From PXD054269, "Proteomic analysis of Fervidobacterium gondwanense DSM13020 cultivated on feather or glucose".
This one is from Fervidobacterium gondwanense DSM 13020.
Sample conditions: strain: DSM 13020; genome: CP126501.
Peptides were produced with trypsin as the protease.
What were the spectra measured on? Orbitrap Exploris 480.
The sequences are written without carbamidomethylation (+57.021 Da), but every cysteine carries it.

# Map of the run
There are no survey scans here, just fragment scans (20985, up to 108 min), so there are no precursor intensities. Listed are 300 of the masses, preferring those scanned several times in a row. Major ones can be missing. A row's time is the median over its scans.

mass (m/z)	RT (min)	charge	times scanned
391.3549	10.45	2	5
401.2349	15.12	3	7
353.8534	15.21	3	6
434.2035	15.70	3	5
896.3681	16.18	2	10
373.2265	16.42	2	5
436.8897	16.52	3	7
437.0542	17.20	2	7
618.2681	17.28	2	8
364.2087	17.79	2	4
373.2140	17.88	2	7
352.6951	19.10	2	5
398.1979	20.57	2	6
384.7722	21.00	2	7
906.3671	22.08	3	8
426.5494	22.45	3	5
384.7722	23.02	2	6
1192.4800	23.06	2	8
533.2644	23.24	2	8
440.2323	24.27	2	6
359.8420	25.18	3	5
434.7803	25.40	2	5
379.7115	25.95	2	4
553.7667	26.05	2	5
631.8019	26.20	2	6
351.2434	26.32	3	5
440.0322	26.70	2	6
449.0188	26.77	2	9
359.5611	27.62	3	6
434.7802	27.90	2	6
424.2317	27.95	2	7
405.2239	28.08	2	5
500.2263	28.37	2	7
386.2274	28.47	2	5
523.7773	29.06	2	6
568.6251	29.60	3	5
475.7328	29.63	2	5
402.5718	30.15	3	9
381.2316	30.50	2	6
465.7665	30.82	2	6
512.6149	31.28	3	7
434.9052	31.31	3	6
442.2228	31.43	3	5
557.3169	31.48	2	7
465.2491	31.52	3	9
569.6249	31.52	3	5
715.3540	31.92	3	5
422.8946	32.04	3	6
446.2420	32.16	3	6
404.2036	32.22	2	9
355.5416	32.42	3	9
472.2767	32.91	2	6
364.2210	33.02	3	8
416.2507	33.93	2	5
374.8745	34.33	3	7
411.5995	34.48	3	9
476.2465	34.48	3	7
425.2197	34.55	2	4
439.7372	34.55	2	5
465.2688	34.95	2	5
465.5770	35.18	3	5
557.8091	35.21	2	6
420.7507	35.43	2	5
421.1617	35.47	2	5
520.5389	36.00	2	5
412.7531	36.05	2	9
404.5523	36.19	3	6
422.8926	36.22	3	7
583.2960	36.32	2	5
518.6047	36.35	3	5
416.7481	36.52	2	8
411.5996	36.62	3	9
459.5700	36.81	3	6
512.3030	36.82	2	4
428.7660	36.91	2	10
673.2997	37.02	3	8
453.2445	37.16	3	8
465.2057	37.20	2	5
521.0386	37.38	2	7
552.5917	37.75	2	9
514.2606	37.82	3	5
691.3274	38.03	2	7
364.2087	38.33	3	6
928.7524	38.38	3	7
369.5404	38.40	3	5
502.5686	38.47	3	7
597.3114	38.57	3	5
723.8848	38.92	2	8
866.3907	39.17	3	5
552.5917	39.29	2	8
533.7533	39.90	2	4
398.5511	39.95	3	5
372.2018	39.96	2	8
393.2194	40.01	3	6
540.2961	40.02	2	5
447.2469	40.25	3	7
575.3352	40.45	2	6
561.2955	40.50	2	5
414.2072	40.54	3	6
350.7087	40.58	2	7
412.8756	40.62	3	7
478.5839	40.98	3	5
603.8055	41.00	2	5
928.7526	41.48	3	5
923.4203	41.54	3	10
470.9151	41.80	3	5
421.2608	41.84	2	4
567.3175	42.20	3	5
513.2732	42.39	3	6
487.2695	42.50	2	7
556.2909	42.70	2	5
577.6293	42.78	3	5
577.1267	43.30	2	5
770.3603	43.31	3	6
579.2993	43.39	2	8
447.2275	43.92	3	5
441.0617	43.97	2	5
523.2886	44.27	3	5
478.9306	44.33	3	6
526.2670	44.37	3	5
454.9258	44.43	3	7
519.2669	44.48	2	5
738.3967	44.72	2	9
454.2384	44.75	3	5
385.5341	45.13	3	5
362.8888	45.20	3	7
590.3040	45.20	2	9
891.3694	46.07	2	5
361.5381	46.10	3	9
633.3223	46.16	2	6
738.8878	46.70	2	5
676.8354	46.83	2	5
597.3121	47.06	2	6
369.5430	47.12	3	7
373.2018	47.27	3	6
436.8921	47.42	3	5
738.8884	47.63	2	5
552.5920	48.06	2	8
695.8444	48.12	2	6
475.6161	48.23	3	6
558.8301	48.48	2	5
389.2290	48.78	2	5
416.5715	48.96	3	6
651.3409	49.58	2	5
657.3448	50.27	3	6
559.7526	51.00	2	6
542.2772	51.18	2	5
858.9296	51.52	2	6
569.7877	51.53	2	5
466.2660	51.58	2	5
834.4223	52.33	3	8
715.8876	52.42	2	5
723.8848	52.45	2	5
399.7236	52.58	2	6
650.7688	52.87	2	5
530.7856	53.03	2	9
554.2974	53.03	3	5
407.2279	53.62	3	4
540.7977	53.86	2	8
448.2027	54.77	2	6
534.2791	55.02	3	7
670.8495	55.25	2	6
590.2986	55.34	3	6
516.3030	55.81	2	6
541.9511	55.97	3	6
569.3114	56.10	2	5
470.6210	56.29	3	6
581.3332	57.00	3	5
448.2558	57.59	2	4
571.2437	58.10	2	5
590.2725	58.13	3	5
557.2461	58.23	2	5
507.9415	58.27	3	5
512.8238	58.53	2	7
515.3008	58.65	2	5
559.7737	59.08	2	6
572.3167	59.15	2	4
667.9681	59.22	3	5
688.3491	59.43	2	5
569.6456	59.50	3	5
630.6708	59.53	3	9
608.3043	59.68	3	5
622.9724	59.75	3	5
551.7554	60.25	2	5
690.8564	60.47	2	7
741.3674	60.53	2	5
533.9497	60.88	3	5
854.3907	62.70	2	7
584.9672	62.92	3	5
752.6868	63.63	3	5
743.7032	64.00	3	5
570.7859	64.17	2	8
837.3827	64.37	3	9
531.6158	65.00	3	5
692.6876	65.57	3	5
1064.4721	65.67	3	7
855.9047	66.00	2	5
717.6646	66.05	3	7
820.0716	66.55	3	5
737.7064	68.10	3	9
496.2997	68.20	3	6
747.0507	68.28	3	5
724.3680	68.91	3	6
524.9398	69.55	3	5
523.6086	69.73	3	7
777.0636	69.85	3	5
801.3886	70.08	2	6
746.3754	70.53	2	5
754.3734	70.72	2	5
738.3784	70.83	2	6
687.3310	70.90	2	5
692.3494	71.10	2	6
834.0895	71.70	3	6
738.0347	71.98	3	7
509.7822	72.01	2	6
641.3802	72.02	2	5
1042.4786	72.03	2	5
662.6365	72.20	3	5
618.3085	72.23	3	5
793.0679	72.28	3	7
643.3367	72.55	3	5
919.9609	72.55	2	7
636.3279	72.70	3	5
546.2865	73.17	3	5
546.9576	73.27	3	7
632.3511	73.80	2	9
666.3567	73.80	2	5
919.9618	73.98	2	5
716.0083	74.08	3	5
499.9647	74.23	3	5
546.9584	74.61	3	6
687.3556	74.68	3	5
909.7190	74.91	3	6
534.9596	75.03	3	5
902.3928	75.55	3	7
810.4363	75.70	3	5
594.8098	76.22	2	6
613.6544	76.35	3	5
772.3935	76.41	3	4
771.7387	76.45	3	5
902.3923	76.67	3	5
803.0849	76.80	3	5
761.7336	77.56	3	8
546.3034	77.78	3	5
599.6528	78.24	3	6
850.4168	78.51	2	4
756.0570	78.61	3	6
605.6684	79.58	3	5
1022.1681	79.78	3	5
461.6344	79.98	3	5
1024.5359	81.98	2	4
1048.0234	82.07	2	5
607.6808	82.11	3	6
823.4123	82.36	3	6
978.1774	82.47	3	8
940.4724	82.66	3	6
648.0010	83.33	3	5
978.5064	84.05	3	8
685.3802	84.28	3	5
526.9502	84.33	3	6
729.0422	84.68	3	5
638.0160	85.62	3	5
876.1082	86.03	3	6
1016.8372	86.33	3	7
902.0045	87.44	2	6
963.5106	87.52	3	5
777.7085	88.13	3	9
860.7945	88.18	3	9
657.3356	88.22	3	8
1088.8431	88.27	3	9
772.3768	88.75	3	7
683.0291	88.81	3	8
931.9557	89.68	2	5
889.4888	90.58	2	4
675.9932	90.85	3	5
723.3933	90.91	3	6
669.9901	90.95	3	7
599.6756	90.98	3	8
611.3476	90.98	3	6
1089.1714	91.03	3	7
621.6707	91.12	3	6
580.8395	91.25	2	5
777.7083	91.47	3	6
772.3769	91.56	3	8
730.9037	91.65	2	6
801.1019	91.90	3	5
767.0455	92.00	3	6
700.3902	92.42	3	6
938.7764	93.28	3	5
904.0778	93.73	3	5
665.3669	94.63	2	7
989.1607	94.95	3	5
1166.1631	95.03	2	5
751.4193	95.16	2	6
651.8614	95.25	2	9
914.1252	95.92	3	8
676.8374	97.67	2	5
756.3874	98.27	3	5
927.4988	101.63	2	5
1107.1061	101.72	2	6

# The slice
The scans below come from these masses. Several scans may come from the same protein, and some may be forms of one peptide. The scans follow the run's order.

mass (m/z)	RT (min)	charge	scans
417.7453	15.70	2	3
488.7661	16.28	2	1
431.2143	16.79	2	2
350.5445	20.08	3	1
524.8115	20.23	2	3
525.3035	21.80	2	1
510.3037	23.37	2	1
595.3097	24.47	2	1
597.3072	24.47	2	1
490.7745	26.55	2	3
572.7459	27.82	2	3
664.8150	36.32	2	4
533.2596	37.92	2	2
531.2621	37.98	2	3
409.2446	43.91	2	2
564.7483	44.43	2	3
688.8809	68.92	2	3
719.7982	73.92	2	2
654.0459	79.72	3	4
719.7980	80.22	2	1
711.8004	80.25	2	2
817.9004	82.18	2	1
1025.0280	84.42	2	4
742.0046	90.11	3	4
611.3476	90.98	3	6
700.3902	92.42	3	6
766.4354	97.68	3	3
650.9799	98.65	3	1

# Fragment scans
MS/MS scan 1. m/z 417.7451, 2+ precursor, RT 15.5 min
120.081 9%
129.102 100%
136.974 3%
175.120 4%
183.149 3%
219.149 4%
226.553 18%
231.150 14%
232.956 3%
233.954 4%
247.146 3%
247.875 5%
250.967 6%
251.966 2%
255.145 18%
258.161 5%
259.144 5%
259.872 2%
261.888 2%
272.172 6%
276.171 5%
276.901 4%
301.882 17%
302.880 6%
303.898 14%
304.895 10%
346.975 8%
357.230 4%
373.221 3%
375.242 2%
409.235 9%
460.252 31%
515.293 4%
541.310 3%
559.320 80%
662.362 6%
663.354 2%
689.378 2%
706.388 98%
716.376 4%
ID: KFVSTPR - very strong, 99%
Protein: Peptide/nickel transport system substrate-binding protein (SAMN02745226_00706, A0A1M7SBG3)
Peaks accounted for: y6 at 706.388 | y5 at 559.320 | y4 at 460.252 | y2-NH3 at 255.145 | p-NH3²⁺ at 409.235 | imm. F at 120.081 | y2 at 272.172 | b2-NH3 at 259.144 | b2-H2O at 258.161 | b2 at 276.171 | FV-CO internal at 219.149 | y1 at 175.120 | b3-H2O at 357.230 | y3 at 373.221 | y5-H2O at 541.310 | FV internal at 247.146 | b3 at 375.242

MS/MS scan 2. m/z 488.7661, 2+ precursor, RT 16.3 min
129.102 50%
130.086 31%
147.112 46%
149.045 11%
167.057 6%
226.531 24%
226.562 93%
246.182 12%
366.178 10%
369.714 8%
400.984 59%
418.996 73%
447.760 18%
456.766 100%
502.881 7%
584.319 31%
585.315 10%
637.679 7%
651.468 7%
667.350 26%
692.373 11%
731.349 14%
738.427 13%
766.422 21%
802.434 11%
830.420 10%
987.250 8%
ID: QRVAEM[+15.9949]VK - very strong, 99%
Protein: Peptide/nickel transport system substrate-binding protein (SAMN02745226_00706, A0A1M7SBG3)
Peaks accounted for: p-CH4SO²⁺ at 456.766 | y1-H2O at 129.102 | y1 at 147.112 | y1-NH3 at 130.086 | b5 at 584.319 | b6-CH4SO at 667.350 | b7-CH4SO at 766.422 | b6 at 731.349 | y2 at 246.182 | y6 at 692.373 | b6²⁺ at 366.178 | b7 at 830.420

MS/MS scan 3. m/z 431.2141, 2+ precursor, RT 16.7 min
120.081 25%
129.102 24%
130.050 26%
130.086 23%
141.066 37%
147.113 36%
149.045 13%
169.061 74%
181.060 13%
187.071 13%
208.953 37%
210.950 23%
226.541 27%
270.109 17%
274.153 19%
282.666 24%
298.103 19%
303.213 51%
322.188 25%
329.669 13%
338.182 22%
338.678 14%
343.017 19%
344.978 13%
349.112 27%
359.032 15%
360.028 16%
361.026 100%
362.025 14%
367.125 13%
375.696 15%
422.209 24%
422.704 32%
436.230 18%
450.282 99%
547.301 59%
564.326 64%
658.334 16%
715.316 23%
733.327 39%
ID: [-17.0265]-QGENFRK - strong, 90%
Protein: Peptide/nickel transport system substrate-binding protein (SAMN02745226_00706, A0A1M7SBG3)
Peaks accounted for: y3 at 450.282 | b2 at 169.061 | y4 at 564.326 | y4-NH3 at 547.301 | y2 at 303.213 | a2 at 141.066 | y1 at 147.113 | p-NH3²⁺ at 422.704 | imm. F at 120.081 | y1-H2O at 129.102 | y4²⁺ at 282.666 | p-H2O²⁺ at 422.209 | y1-NH3 at 130.086 | b6 at 715.316 | y5-H2O²⁺ at 338.182 | y4-NH3²⁺ at 274.153 | b3 at 298.103 | a3 at 270.109 | y6²⁺ at 375.696 | y5-NH3²⁺ at 338.678 | GE internal at 187.071

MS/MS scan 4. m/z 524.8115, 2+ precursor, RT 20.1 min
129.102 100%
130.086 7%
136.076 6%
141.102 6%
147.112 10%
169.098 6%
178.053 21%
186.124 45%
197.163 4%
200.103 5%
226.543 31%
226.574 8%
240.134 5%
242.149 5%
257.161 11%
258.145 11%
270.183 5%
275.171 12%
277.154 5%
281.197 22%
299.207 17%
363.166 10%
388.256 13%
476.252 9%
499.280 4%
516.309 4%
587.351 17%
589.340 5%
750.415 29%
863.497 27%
ID: GKLYAQIQK - very strong, 99%
Protein: Peptide/nickel transport system substrate-binding protein (SAMN02745226_00706, A0A1M7SBG3)
Peaks accounted for: y1-H2O at 129.102 | b2 at 186.124 | y6 at 750.415 | y7 at 863.497 | b3-H2O at 281.197 | y5 at 587.351 | b3 at 299.207 | y3 at 388.256 | y2 at 275.171 | y2-NH3 at 258.145 | y2-H2O at 257.161 | y1 at 147.112 | YAQ internal at 363.166 | LYAQ internal at 476.252 | y1-NH3 at 130.086 | imm. Y at 136.076 | b2-NH3 at 169.098 | QI internal at 242.149 | AQ internal at 200.103 | LY internal at 277.154 | y4 at 516.309

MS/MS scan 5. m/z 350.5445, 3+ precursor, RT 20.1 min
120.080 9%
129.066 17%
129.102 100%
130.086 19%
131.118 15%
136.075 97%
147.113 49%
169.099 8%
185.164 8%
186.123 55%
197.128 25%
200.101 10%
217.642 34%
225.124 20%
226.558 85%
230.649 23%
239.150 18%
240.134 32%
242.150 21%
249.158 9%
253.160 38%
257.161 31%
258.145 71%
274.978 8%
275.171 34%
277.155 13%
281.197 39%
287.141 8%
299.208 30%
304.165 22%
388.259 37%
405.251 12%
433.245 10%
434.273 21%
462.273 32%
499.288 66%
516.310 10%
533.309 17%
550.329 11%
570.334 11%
ID: GKLYAQIQK with an M+1 precursor - very strong, 99%
Protein: Peptide/nickel transport system substrate-binding protein (SAMN02745226_00706, A0A1M7SBG3)
Peaks accounted for: y1-H2O at 129.102 | imm. Y at 136.075 | y2-NH3 at 258.145 | y4-NH3 at 499.288 | b2 at 186.123 | y1 at 147.113 | b3-H2O at 281.197 | y3 at 388.259 | y2 at 275.171 | b4 at 462.273 | y2-H2O at 257.161 | b3 at 299.208 | QI internal at 242.150 | a4 at 434.273 | y1-NH3 at 130.086 | b5 at 533.309 | LY internal at 277.155 | KLY internal at 405.251 | y5-NH3 at 570.334 | AQ internal at 200.101 | y4 at 516.310 | LY-CO internal at 249.158 | b2-NH3 at 169.099

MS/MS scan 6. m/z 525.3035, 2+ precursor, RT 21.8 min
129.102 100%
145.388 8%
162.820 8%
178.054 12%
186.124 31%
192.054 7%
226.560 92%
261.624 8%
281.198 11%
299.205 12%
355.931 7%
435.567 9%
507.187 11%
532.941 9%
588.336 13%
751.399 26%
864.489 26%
ID: GKLYAQIQ[+0.9840]K - weak, 45%; or GKLYAQ[+0.9840]IQK - weak, 40%; or something else - very weak, 15%
Protein: Peptide/nickel transport system substrate-binding protein (SAMN02745226_00706, A0A1M7SBG3)
Peaks accounted for (best match): y1-H2O at 129.102 | b2 at 186.124 | y6 at 751.399 | y7 at 864.489 | y5 at 588.336 | b3 at 299.205 | b3-H2O at 281.198

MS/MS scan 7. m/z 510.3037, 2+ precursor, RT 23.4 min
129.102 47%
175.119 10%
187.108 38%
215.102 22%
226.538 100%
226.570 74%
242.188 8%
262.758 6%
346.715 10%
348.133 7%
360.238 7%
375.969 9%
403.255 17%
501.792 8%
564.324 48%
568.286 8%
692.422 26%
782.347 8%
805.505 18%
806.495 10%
ID: DVLKGFGKR - very strong, 99%
Protein: Peptide/nickel transport system substrate-binding protein (SAMN02745226_00706, A0A1M7SBG3)
Peaks accounted for: y5 at 564.324 | a2 at 187.108 | y6 at 692.422 | b2 at 215.102 | y7 at 805.505 | y7²⁺ at 403.255 | y1 at 175.119 | y6²⁺ at 346.715 | p-NH3²⁺ at 501.792 | LK internal at 242.188 | y3 at 360.238

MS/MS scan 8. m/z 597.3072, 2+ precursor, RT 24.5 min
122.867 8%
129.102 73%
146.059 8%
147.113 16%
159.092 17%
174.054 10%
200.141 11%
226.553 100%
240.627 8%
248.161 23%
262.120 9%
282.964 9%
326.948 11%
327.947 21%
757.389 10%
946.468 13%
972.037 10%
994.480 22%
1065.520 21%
ID: KAW[+3.9949]NGQAWTK - very weak, 20%; or KAWNGQAW[+3.9949]TK - very weak, 20%; or something else - weak, 60%
Protein: Peptide/nickel transport system substrate-binding protein (SAMN02745226_00706, A0A1M7SBG3), if the peptide is right
Peaks accounted for (best match): y1-H2O at 129.102 | y2 at 248.161 | y8 at 994.480 | y9 at 1065.520 | imm. W at 159.092 | y1 at 147.113 | b8 at 946.468 | b2 at 200.141

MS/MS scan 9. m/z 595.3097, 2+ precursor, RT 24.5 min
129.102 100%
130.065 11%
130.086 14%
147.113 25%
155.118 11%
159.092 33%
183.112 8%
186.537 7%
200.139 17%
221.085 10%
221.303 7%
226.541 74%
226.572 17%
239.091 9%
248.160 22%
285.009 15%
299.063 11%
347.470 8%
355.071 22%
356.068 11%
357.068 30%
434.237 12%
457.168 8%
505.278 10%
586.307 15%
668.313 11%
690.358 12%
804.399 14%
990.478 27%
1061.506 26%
ID: KAWNGQAWTK - very strong, 99%
Protein: Peptide/nickel transport system substrate-binding protein (SAMN02745226_00706, A0A1M7SBG3)
Peaks accounted for: y1-H2O at 129.102 | imm. W at 159.092 | y8 at 990.478 | y9 at 1061.506 | y1 at 147.113 | y2 at 248.160 | b2 at 200.139 | p-H2O²⁺ at 586.307 | y7 at 804.399 | y1-NH3 at 130.086 | y6 at 690.358 | y3 at 434.237 | b6-NH3 at 668.313 | y4 at 505.278 | b2-NH3 at 183.112

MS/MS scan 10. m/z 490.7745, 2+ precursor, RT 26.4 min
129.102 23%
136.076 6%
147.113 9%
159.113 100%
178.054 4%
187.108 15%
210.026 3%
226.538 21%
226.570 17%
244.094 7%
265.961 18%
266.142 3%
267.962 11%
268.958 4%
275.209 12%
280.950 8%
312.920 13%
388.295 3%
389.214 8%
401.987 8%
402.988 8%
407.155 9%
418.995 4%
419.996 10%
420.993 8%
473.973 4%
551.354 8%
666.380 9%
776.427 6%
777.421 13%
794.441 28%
ID: SVQDYLKK - very strong, 99%
Protein: Peptide/nickel transport system substrate-binding protein (SAMN02745226_00706, A0A1M7SBG3)
Peaks accounted for: a2 at 159.113 | y6 at 794.441 | y1-H2O at 129.102 | b2 at 187.108 | y6-NH3 at 777.421 | y2 at 275.209 | y1 at 147.113 | QDY internal at 407.155 | y5 at 666.380 | y6-NH3²⁺ at 389.214 | y4 at 551.354 | QD internal at 244.094 | imm. Y at 136.076 | y6-H2O at 776.427 | y3 at 388.295

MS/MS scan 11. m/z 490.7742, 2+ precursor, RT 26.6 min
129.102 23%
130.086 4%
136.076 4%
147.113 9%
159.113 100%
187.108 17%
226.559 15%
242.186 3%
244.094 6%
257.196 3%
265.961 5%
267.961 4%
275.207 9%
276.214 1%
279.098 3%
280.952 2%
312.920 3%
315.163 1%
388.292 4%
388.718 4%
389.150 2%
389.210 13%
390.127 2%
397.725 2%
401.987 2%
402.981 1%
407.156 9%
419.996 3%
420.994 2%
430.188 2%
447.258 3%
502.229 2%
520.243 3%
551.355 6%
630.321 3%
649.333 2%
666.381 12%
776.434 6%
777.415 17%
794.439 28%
Same precursor as scan 10 and at about the same time. Shared peaks include that scan's b2, y1, y2, y3, y4, y5 and y6.
ID: SVQDYLKK - very strong, 99%
Protein: Peptide/nickel transport system substrate-binding protein (SAMN02745226_00706, A0A1M7SBG3)
Peaks accounted for: a2 at 159.113 | y6 at 794.439 | y1-H2O at 129.102 | b2 at 187.108 | y6-NH3 at 777.415 | y6-NH3²⁺ at 389.210 | y5 at 666.381 | y2 at 275.207 | y1 at 147.113 | QDY internal at 407.156 | y4 at 551.355 | y6-H2O at 776.434 | QD internal at 244.094 | imm. Y at 136.076 | y6-H2O²⁺ at 388.718 | y3 at 388.292 | y1-NH3 at 130.086 | LK internal at 242.186 | DY internal at 279.098 | y7²⁺ at 447.258 | y2-H2O at 257.196 | QDYL internal at 520.243 | y6²⁺ at 397.725 | b3 at 315.163

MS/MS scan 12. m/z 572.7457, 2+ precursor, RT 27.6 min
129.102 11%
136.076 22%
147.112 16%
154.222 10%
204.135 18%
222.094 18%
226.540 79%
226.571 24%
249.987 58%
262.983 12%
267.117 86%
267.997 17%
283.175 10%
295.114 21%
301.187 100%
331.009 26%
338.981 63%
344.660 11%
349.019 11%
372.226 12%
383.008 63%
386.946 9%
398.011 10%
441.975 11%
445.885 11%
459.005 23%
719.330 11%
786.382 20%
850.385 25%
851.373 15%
ID: MYMEM[+15.9949]AAPGK - moderate, 80%; or MYM[+15.9949]EMAAPGK - very weak, 20%
Protein: Peptide/nickel transport system substrate-binding protein (SAMN02745226_00706, A0A1M7SBG3)
Peaks accounted for (best match): y3 at 301.187 | a2 at 267.117 | y8 at 850.385 | imm. Y at 136.076 | b2 at 295.114 | y8-CH4SO at 786.382 | y2 at 204.135 | y1 at 147.112 | y4 at 372.226 | y7 at 719.330 | y1-H2O at 129.102 | y3-H2O at 283.175

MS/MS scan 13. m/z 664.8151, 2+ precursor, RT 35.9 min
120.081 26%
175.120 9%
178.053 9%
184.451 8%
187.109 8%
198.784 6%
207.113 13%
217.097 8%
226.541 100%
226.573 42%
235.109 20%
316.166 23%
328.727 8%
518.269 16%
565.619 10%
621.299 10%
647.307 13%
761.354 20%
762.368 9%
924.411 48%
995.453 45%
ID: FSVAYNQ[+0.9840]GNTAR - strong, 95%
Protein: Peptide/nickel transport system substrate-binding protein (SAMN02745226_00706, A0A1M7SBG3)
Peaks accounted for: y8 at 924.411 | y9 at 995.453 | imm. F at 120.081 | b3-H2O at 316.166 | y7 at 761.354 | b2 at 235.109 | y5 at 518.269 | y6 at 647.307 | a2 at 207.113 | y1 at 175.120 | b2-H2O at 217.097 | SV internal at 187.109

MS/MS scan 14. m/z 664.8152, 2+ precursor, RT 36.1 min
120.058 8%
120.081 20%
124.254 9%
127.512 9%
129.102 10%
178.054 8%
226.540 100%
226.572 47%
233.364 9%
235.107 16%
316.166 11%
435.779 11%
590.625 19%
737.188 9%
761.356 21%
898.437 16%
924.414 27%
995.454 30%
ID: FSVAYNQGN[+0.9840]TAR - very weak, 30%; or FSVAYNQ[+0.9840]GNTAR - very weak, 30%; or FSVAYN[+0.9840]QGNTAR - very weak, 30%; or something else - very weak, 10%
Protein: Peptide/nickel transport system substrate-binding protein (SAMN02745226_00706, A0A1M7SBG3)
Peaks accounted for (best match): y9 at 995.454 | y8 at 924.414 | y7 at 761.356 | imm. F at 120.081 | b2 at 235.107 | b3-H2O at 316.166

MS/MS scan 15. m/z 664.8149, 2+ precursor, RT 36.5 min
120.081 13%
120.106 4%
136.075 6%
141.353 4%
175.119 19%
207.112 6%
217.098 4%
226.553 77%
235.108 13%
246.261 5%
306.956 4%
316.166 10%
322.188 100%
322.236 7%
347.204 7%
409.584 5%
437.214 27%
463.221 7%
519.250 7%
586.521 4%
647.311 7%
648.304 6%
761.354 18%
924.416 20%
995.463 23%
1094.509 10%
The same precursor as scan 13. A modification may sit on another residue here, which would move the fragments between the two sites. Shared peaks include that scan's b2, y1, y6, y7, y8 and y9.
ID: FSVAYNQGN[+0.9840]TAR - strong, 95%
Protein: Peptide/nickel transport system substrate-binding protein (SAMN02745226_00706, A0A1M7SBG3)
Peaks accounted for: y9 at 995.463 | y8 at 924.416 | y1 at 175.119 | y7 at 761.354 | b2 at 235.108 | imm. F at 120.081 | b3-H2O at 316.166 | y3 at 347.204 | y6 at 647.311 | y5 at 519.250 | imm. Y at 136.075 | a2 at 207.112 | b2-H2O at 217.098

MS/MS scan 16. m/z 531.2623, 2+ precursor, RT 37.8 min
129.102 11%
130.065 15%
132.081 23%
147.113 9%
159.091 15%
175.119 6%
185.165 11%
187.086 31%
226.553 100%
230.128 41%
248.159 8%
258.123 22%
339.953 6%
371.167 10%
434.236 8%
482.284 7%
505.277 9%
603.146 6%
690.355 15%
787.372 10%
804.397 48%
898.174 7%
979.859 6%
Compared with scan 9, this peptide measures about 128.09 Da lighter. The peaks in common include scan 9's y1, y2, y3, y4, y6 and y7.
ID: AWNGQAWTK - very strong, 99%
Protein: Peptide/nickel transport system substrate-binding protein (SAMN02745226_00706, A0A1M7SBG3)
Peaks accounted for: y7 at 804.397 | a2 at 230.128 | b2 at 258.123 | y6 at 690.355 | imm. W at 159.091 | y1-H2O at 129.102 | y7-NH3 at 787.372 | NGQA internal at 371.167 | y4 at 505.277 | y1 at 147.113 | y2 at 248.159 | y3 at 434.236

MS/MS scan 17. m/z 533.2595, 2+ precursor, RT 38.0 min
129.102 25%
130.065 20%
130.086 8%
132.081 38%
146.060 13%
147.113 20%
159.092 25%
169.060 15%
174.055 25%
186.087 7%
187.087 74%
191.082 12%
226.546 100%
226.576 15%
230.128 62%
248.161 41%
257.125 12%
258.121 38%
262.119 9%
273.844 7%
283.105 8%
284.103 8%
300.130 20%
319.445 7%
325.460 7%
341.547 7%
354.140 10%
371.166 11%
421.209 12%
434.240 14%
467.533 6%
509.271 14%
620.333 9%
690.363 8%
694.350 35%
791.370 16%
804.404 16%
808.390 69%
Against scan 16, the neutral mass is about 3.99 Da heavier. The peaks in common include scan 16's b2, y1 and y2. Shifted by that mass: scan 16's y4 to 509.271, y6 to 694.350, y7 to 808.390.
ID: AWNGQAW[+3.9949]TK - moderate, 70%; or something else - very weak, 30%
Protein: Peptide/nickel transport system substrate-binding protein (SAMN02745226_00706, A0A1M7SBG3), if the peptide is right
Peaks accounted for: y7 at 808.390 | a2 at 230.128 | y2 at 248.161 | b2 at 258.121 | y6 at 694.350 | imm. W at 159.092 | y1-H2O at 129.102 | NGQ internal at 300.130 | y1 at 147.113 | y7-NH3 at 791.370 | y4 at 509.271 | GQA internal at 257.125 | y3-NH3 at 421.209 | NGQA internal at 371.166 | AW[+3.9949] internal at 262.119 | y1-NH3 at 130.086 | GQ internal at 186.087

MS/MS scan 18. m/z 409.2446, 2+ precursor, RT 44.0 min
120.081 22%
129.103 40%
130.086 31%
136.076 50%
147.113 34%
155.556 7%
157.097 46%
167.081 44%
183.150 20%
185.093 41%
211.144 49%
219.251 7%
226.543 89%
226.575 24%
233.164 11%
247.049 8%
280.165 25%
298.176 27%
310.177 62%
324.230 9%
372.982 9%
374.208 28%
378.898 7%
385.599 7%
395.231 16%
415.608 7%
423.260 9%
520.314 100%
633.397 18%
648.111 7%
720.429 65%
ID: PSLPLYK - very strong, 99%
Protein: Peptide/nickel transport system substrate-binding protein (SAMN02745226_00706, A0A1M7SBG3)
Peaks accounted for: y4 at 520.314 | y6 at 720.429 | y2 at 310.177 | imm. Y at 136.076 | LP internal at 211.144 | a2 at 157.097 | b2-H2O at 167.081 | b2 at 185.093 | y1-H2O at 129.103 | y1 at 147.113 | y1-NH3 at 130.086 | PLY internal at 374.208 | b3 at 298.176 | b3-H2O at 280.165 | LP-CO internal at 183.150 | y5 at 633.397 | b4 at 395.231 | LPL internal at 324.230 | y3 at 423.260

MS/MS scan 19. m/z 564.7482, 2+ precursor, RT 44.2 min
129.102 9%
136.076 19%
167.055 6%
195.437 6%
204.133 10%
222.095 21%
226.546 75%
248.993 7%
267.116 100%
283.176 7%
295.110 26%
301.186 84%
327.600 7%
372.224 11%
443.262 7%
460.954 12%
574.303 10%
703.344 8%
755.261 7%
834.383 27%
ID: MYMEMAAPGK - very strong, 99%
Protein: Peptide/nickel transport system substrate-binding protein (SAMN02745226_00706, A0A1M7SBG3)
Peaks accounted for: a2 at 267.116 | y3 at 301.186 | y8 at 834.383 | b2 at 295.110 | imm. Y at 136.076 | y4 at 372.224 | y2 at 204.133 | y6 at 574.303 | y1-H2O at 129.102 | y7 at 703.344 | y3-H2O at 283.176 | y5 at 443.262

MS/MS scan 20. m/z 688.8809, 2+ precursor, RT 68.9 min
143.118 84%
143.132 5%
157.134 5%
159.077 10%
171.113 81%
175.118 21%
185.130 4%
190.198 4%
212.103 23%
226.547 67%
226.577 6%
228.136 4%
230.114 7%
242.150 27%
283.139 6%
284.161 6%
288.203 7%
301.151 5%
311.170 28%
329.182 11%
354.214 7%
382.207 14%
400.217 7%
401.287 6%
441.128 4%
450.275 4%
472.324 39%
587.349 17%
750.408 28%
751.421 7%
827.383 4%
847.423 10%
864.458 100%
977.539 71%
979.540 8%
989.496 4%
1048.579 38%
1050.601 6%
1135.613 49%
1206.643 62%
ID: AVASAINYDALIR - very strong, 99%
Protein: Peptide/nickel transport system substrate-binding protein (SAMN02745226_00706, A0A1M7SBG3)
Peaks accounted for: y7 at 864.458 | a2 at 143.118 | b2 at 171.113 | y8 at 977.539 | y11 at 1206.643 | y10 at 1135.613 | y4 at 472.324 | y9 at 1048.579 | y6 at 750.408 | b4-H2O at 311.170 | b3 at 242.150 | ASA-H2O internal at 212.103 | y1 at 175.118 | y5 at 587.349 | b5-H2O at 382.207 | b4 at 329.182 | AS internal at 159.077 | y7-NH3 at 847.423 | y2 at 288.203 | ASA internal at 230.114 | b5 at 400.217 | y3 at 401.287 | AI-CO internal at 157.134 | IN internal at 228.136 | AI internal at 185.130

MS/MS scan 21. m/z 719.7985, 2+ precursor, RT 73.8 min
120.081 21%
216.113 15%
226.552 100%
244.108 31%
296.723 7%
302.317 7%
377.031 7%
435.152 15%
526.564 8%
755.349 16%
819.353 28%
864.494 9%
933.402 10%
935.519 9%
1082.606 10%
ID: GWFDNPMRPGM[+15.9949]D - weak, 60%; or GWFDNPM[+15.9949]RPGMD - very weak, 20%; or GWFDNPMRP[+15.9949]GMD - very weak, 5%
Protein: Peptide/nickel transport system substrate-binding protein (SAMN02745226_00706, A0A1M7SBG3)
Peaks accounted for (best match): b2 at 244.108 | y7 at 819.353 | imm. F at 120.081 | y7-CH4SO at 755.349 | a2 at 216.113 | y4 at 435.152 | y8 at 933.402

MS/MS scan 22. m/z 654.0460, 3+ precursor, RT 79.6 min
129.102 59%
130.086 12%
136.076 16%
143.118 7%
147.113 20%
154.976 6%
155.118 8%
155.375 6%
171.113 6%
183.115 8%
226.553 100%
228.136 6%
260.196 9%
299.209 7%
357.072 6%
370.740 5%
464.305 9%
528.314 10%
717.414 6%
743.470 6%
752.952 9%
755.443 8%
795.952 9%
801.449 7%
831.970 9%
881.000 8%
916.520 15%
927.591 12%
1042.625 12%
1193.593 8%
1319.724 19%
ID: KAVASAINYDALIRDVLK - very strong, 99%
Protein: Peptide/nickel transport system substrate-binding protein (SAMN02745226_00706, A0A1M7SBG3)
Peaks accounted for: y1-H2O at 129.102 | y1 at 147.113 | y11 at 1319.724 | imm. Y at 136.076 | y17²⁺ at 916.520 | y1-NH3 at 130.086 | y8 at 927.591 | y9 at 1042.625 | b6 at 528.314 | y2 at 260.196 | y8²⁺ at 464.305 | y14²⁺ at 795.952 | y16²⁺ at 881.000 | b8 at 755.443 | b2-NH3 at 183.115 | AV-CO internal at 143.118 | b3 at 299.209 | b15²⁺ at 801.449 | AV internal at 171.113 | y6 at 743.470 | IN internal at 228.136

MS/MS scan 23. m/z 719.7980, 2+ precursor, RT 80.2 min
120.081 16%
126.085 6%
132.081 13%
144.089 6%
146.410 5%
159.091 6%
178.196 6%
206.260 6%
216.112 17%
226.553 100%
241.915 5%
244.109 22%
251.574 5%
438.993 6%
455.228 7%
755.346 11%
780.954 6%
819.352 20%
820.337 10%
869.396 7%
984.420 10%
ID: GWFDNPM[+15.9949]RPGMD - very weak, 30%; or GWFDNPMRPGM[+15.9949]D - very weak, 25%; or something else - weak, 45%
Protein: Peptide/nickel transport system substrate-binding protein (SAMN02745226_00706, A0A1M7SBG3), if the peptide is right
Peaks accounted for (best match): b2 at 244.109 | y7 at 819.352 | a2 at 216.112 | imm. F at 120.081 | y7-CH4SO at 755.346 | y9-CH4SO at 984.420 | y8-CH4SO at 869.396 | imm. W at 159.091

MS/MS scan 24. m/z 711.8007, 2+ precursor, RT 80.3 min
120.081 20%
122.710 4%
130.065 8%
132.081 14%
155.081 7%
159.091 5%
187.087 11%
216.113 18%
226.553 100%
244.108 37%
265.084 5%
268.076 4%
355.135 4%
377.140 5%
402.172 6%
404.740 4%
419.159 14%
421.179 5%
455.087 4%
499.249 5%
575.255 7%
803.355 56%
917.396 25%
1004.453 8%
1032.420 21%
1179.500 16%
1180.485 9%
ID: GWFDNPMRPGMD - very strong, 99%
Protein: Peptide/nickel transport system substrate-binding protein (SAMN02745226_00706, A0A1M7SBG3)
Peaks accounted for: y7 at 803.355 | b2 at 244.108 | y8 at 917.396 | y9 at 1032.420 | imm. F at 120.081 | a2 at 216.113 | y10 at 1179.500 | y4 at 419.159 | b8 at 1004.453 | PG internal at 155.081 | y5 at 575.255 | imm. W at 159.091 | y2 at 265.084

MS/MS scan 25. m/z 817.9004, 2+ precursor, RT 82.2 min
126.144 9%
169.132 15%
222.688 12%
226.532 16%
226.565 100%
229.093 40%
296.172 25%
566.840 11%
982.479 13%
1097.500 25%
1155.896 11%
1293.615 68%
ID: GNGIPVDFFNDVNAR - strong, 90%
Protein: Peptide/nickel transport system substrate-binding protein (SAMN02745226_00706, A0A1M7SBG3)
Peaks accounted for: y11 at 1293.615 | b3 at 229.093 | y9 at 1097.500 | y8 at 982.479

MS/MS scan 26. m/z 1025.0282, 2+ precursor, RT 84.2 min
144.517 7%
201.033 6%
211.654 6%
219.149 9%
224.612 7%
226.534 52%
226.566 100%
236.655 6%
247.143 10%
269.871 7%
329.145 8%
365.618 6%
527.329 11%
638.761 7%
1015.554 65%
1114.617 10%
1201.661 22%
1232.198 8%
ID: FVVDNCISVPVYQ[+0.9840]PVGVR - moderate, 80%; or something else - very weak, 20%
Protein: Peptide/nickel transport system substrate-binding protein (SAMN02745226_00706, A0A1M7SBG3), if the peptide is right
Peaks accounted for: y9 at 1015.554 | y11 at 1201.661 | y5 at 527.329 | y10 at 1114.617 | b2 at 247.143 | a2 at 219.149 | VDN internal at 329.145

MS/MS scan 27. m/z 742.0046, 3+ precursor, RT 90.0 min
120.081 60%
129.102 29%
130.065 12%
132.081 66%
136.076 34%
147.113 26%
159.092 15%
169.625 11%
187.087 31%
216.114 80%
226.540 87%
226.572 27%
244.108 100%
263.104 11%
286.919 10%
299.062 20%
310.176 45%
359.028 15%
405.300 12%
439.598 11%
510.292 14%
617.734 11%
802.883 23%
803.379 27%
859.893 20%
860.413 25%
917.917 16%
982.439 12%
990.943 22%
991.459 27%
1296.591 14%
ID: GWFDNPMRPGMDFYTVYK - strong, 90%
Protein: Peptide/nickel transport system substrate-binding protein (SAMN02745226_00706, A0A1M7SBG3)
Peaks accounted for: b2 at 244.108 | a2 at 216.114 | imm. F at 120.081 | y2 at 310.176 | imm. Y at 136.076 | y1-H2O at 129.102 | y13²⁺ M+1 at 803.379 | y1 at 147.113 | y13²⁺ at 802.883 | y16²⁺ at 990.943 | imm. W at 159.092 | y4 at 510.292 | y16-NH3²⁺ at 982.439 | FD internal at 263.104

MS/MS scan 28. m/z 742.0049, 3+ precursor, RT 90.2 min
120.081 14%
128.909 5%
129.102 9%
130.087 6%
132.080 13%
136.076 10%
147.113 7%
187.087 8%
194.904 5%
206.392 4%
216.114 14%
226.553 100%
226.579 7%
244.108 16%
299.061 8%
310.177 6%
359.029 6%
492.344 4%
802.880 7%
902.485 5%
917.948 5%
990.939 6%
Same precursor as scan 27 and at about the same time. The peaks in common include scan 27's b2, y1, y2, y13²⁺ and y16²⁺.
ID: GWFDNPMRPGMDFYTVYK - weak, 60%; or something else - weak, 40%
Protein: Peptide/nickel transport system substrate-binding protein (SAMN02745226_00706, A0A1M7SBG3), if the peptide is right
Peaks accounted for: b2 at 244.108 | a2 at 216.114 | imm. F at 120.081 | imm. Y at 136.076 | y1-H2O at 129.102 | y13²⁺ at 802.880 | y1 at 147.113 | y16²⁺ at 990.939 | y1-NH3 at 130.087 | y2 at 310.177

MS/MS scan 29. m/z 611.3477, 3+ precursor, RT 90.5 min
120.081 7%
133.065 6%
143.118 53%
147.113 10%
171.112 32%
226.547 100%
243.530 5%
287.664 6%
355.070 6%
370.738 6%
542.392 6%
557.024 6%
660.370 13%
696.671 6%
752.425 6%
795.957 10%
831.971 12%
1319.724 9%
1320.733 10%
Compared with scan 22, this peptide measures about 128.09 Da lighter. Shared peaks include that scan's y1, y11 and y14²⁺. Moved by the same mass: that scan's b3 to 171.112 (b2 here).
ID: AVASAINYDALIRDVLK - strong, 90%
Protein: Peptide/nickel transport system substrate-binding protein (SAMN02745226_00706, A0A1M7SBG3)
Peaks accounted for: a2 at 143.118 | b2 at 171.112 | y11²⁺ at 660.370 | y14²⁺ at 795.957 | y1 at 147.113 | y11 M+1 at 1320.733 | y11 at 1319.724 | y13²⁺ at 752.425

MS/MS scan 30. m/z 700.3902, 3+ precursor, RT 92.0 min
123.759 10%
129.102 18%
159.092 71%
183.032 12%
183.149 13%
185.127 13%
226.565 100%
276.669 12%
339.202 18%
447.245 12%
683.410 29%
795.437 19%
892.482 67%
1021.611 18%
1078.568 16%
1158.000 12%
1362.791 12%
ID: VKIDVQPLQWPTFLDATK - weak, 60%; or something else - weak, 40%
Protein: Peptide/nickel transport system substrate-binding protein (SAMN02745226_00706, A0A1M7SBG3), if the peptide is right
Peaks accounted for: imm. W at 159.092 | y8 at 892.482 | b6 at 683.410 | y7 at 795.437 | QPL internal at 339.202 | y1-H2O at 129.102 | b9 at 1021.611 | y9 at 1078.568

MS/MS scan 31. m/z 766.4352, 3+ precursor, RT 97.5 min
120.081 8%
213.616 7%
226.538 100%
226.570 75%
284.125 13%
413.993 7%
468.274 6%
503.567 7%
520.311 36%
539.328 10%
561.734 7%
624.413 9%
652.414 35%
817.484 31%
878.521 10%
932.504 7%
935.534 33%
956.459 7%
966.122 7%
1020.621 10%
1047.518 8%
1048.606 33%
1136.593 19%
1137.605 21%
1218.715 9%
ID: RIPTALPEGLLGFDPSLPLYK - very strong, 99%
Protein: Peptide/nickel transport system substrate-binding protein (SAMN02745226_00706, A0A1M7SBG3)
Peaks accounted for: y4 at 520.311 | b6 at 652.414 | b9 at 935.534 | b10 at 1048.606 | y7 at 817.484 | y10 M+1 at 1137.605 | y10 at 1136.593 | PEG internal at 284.125 | b5 at 539.328 | b8 at 878.521 | a10 at 1020.621 | b12 at 1218.715 | a6 at 624.413 | imm. F at 120.081 | y8 at 932.504 | b9²⁺ at 468.274

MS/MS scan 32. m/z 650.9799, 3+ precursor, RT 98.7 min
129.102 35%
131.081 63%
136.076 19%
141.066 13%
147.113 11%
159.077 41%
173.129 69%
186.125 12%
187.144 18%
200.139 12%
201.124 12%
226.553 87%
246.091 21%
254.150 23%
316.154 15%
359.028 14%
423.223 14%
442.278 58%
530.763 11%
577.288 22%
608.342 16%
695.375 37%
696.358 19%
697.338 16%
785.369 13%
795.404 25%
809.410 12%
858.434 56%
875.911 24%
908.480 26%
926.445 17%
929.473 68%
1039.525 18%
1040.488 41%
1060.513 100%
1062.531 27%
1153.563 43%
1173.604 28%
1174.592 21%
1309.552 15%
ID: SLDELIEEAAAETDPAVR with a sodium ion in place of a proton (+21.982 Da); the site is not settled - weak, 40%; or something else - weak, 60%
Protein: Peptide/nickel transport system substrate-binding protein (SAMN02745226_00706, A0A1M7SBG3), if the peptide is right
Peaks accounted for: a2 at 173.129 | y9 at 929.473 | y4 at 442.278 | y8 at 858.434 | y16²⁺ at 875.911 | y13²⁺ at 697.338 | b3 at 316.154 | b2 at 201.124

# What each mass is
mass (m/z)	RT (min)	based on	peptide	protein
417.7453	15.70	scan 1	KFVSTPR	Peptide/nickel transport system substrate-binding protein (A0A1M7SBG3)
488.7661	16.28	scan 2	QRVAEM[+15.9949]VK	Peptide/nickel transport system substrate-binding protein (A0A1M7SBG3)
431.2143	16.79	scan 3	[-17.0265]-QGENFRK	Peptide/nickel transport system substrate-binding protein (A0A1M7SBG3)
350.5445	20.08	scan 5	GKLYAQIQK with an M+1 precursor	Peptide/nickel transport system substrate-binding protein (A0A1M7SBG3)
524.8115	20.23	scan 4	GKLYAQIQK	Peptide/nickel transport system substrate-binding protein (A0A1M7SBG3)
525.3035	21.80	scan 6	GKLYAQIQ[+0.9840]K (site uncertain)	Peptide/nickel transport system substrate-binding protein (A0A1M7SBG3)
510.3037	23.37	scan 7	DVLKGFGKR	Peptide/nickel transport system substrate-binding protein (A0A1M7SBG3)
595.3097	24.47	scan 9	KAWNGQAWTK	Peptide/nickel transport system substrate-binding protein (A0A1M7SBG3)
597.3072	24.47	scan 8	KAW[+3.9949]NGQAWTK (only a guess)	Peptide/nickel transport system substrate-binding protein (A0A1M7SBG3), if the peptide is right
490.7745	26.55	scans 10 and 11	SVQDYLKK	Peptide/nickel transport system substrate-binding protein (A0A1M7SBG3)
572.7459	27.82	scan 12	MYMEM[+15.9949]AAPGK (site uncertain)	Peptide/nickel transport system substrate-binding protein (A0A1M7SBG3)
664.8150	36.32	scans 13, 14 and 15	FSVAYNQGN[+0.9840]TAR	Peptide/nickel transport system substrate-binding protein (A0A1M7SBG3)
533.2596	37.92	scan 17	AWNGQAW[+3.9949]TK (uncertain)	Peptide/nickel transport system substrate-binding protein (A0A1M7SBG3), if the peptide is right
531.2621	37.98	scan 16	AWNGQAWTK	Peptide/nickel transport system substrate-binding protein (A0A1M7SBG3)
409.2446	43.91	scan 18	PSLPLYK	Peptide/nickel transport system substrate-binding protein (A0A1M7SBG3)
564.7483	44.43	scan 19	MYMEMAAPGK	Peptide/nickel transport system substrate-binding protein (A0A1M7SBG3)
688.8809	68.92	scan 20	AVASAINYDALIR	Peptide/nickel transport system substrate-binding protein (A0A1M7SBG3)
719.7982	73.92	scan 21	GWFDNPMRPGM[+15.9949]D (site uncertain)	Peptide/nickel transport system substrate-binding protein (A0A1M7SBG3)
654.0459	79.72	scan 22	KAVASAINYDALIRDVLK	Peptide/nickel transport system substrate-binding protein (A0A1M7SBG3)
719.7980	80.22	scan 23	GWFDNPM[+15.9949]RPGMD (only a guess)	Peptide/nickel transport system substrate-binding protein (A0A1M7SBG3), if the peptide is right
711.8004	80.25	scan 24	GWFDNPMRPGMD	Peptide/nickel transport system substrate-binding protein (A0A1M7SBG3)
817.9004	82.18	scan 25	GNGIPVDFFNDVNAR	Peptide/nickel transport system substrate-binding protein (A0A1M7SBG3)
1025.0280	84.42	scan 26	FVVDNCISVPVYQ[+0.9840]PVGVR (uncertain)	Peptide/nickel transport system substrate-binding protein (A0A1M7SBG3), if the peptide is right
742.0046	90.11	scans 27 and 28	GWFDNPMRPGMDFYTVYK	Peptide/nickel transport system substrate-binding protein (A0A1M7SBG3)
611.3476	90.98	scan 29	AVASAINYDALIRDVLK	Peptide/nickel transport system substrate-binding protein (A0A1M7SBG3)
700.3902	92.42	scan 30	VKIDVQPLQWPTFLDATK (uncertain)	Peptide/nickel transport system substrate-binding protein (A0A1M7SBG3), if the peptide is right
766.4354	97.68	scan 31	RIPTALPEGLLGFDPSLPLYK	Peptide/nickel transport system substrate-binding protein (A0A1M7SBG3)
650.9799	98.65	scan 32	SLDELIEEAAAETDPAVR and a sodium ion in place of a proton (+21.982 Da), position not fixed by the fragments (only a guess)	Peptide/nickel transport system substrate-binding protein (A0A1M7SBG3), if the peptide is right

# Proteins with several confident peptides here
- Scans 1, 2, 3, 4, 5, 6, 7, 9, 10, 11, 12, 13, 14, 15, 16, 18, 19, 20, 21, 22, 24, 25, 27, 29 and 31: 18 peptides of Peptide/nickel transport system substrate-binding protein (SAMN02745226_00706, A0A1M7SBG3). These scans cover residues 361-418, 423-439, 443-472, 526-538, 563-571 and 597-614 of its 616 residues. Scans 8, 17, 23, 26, 28, 30 and 32 may belong here too.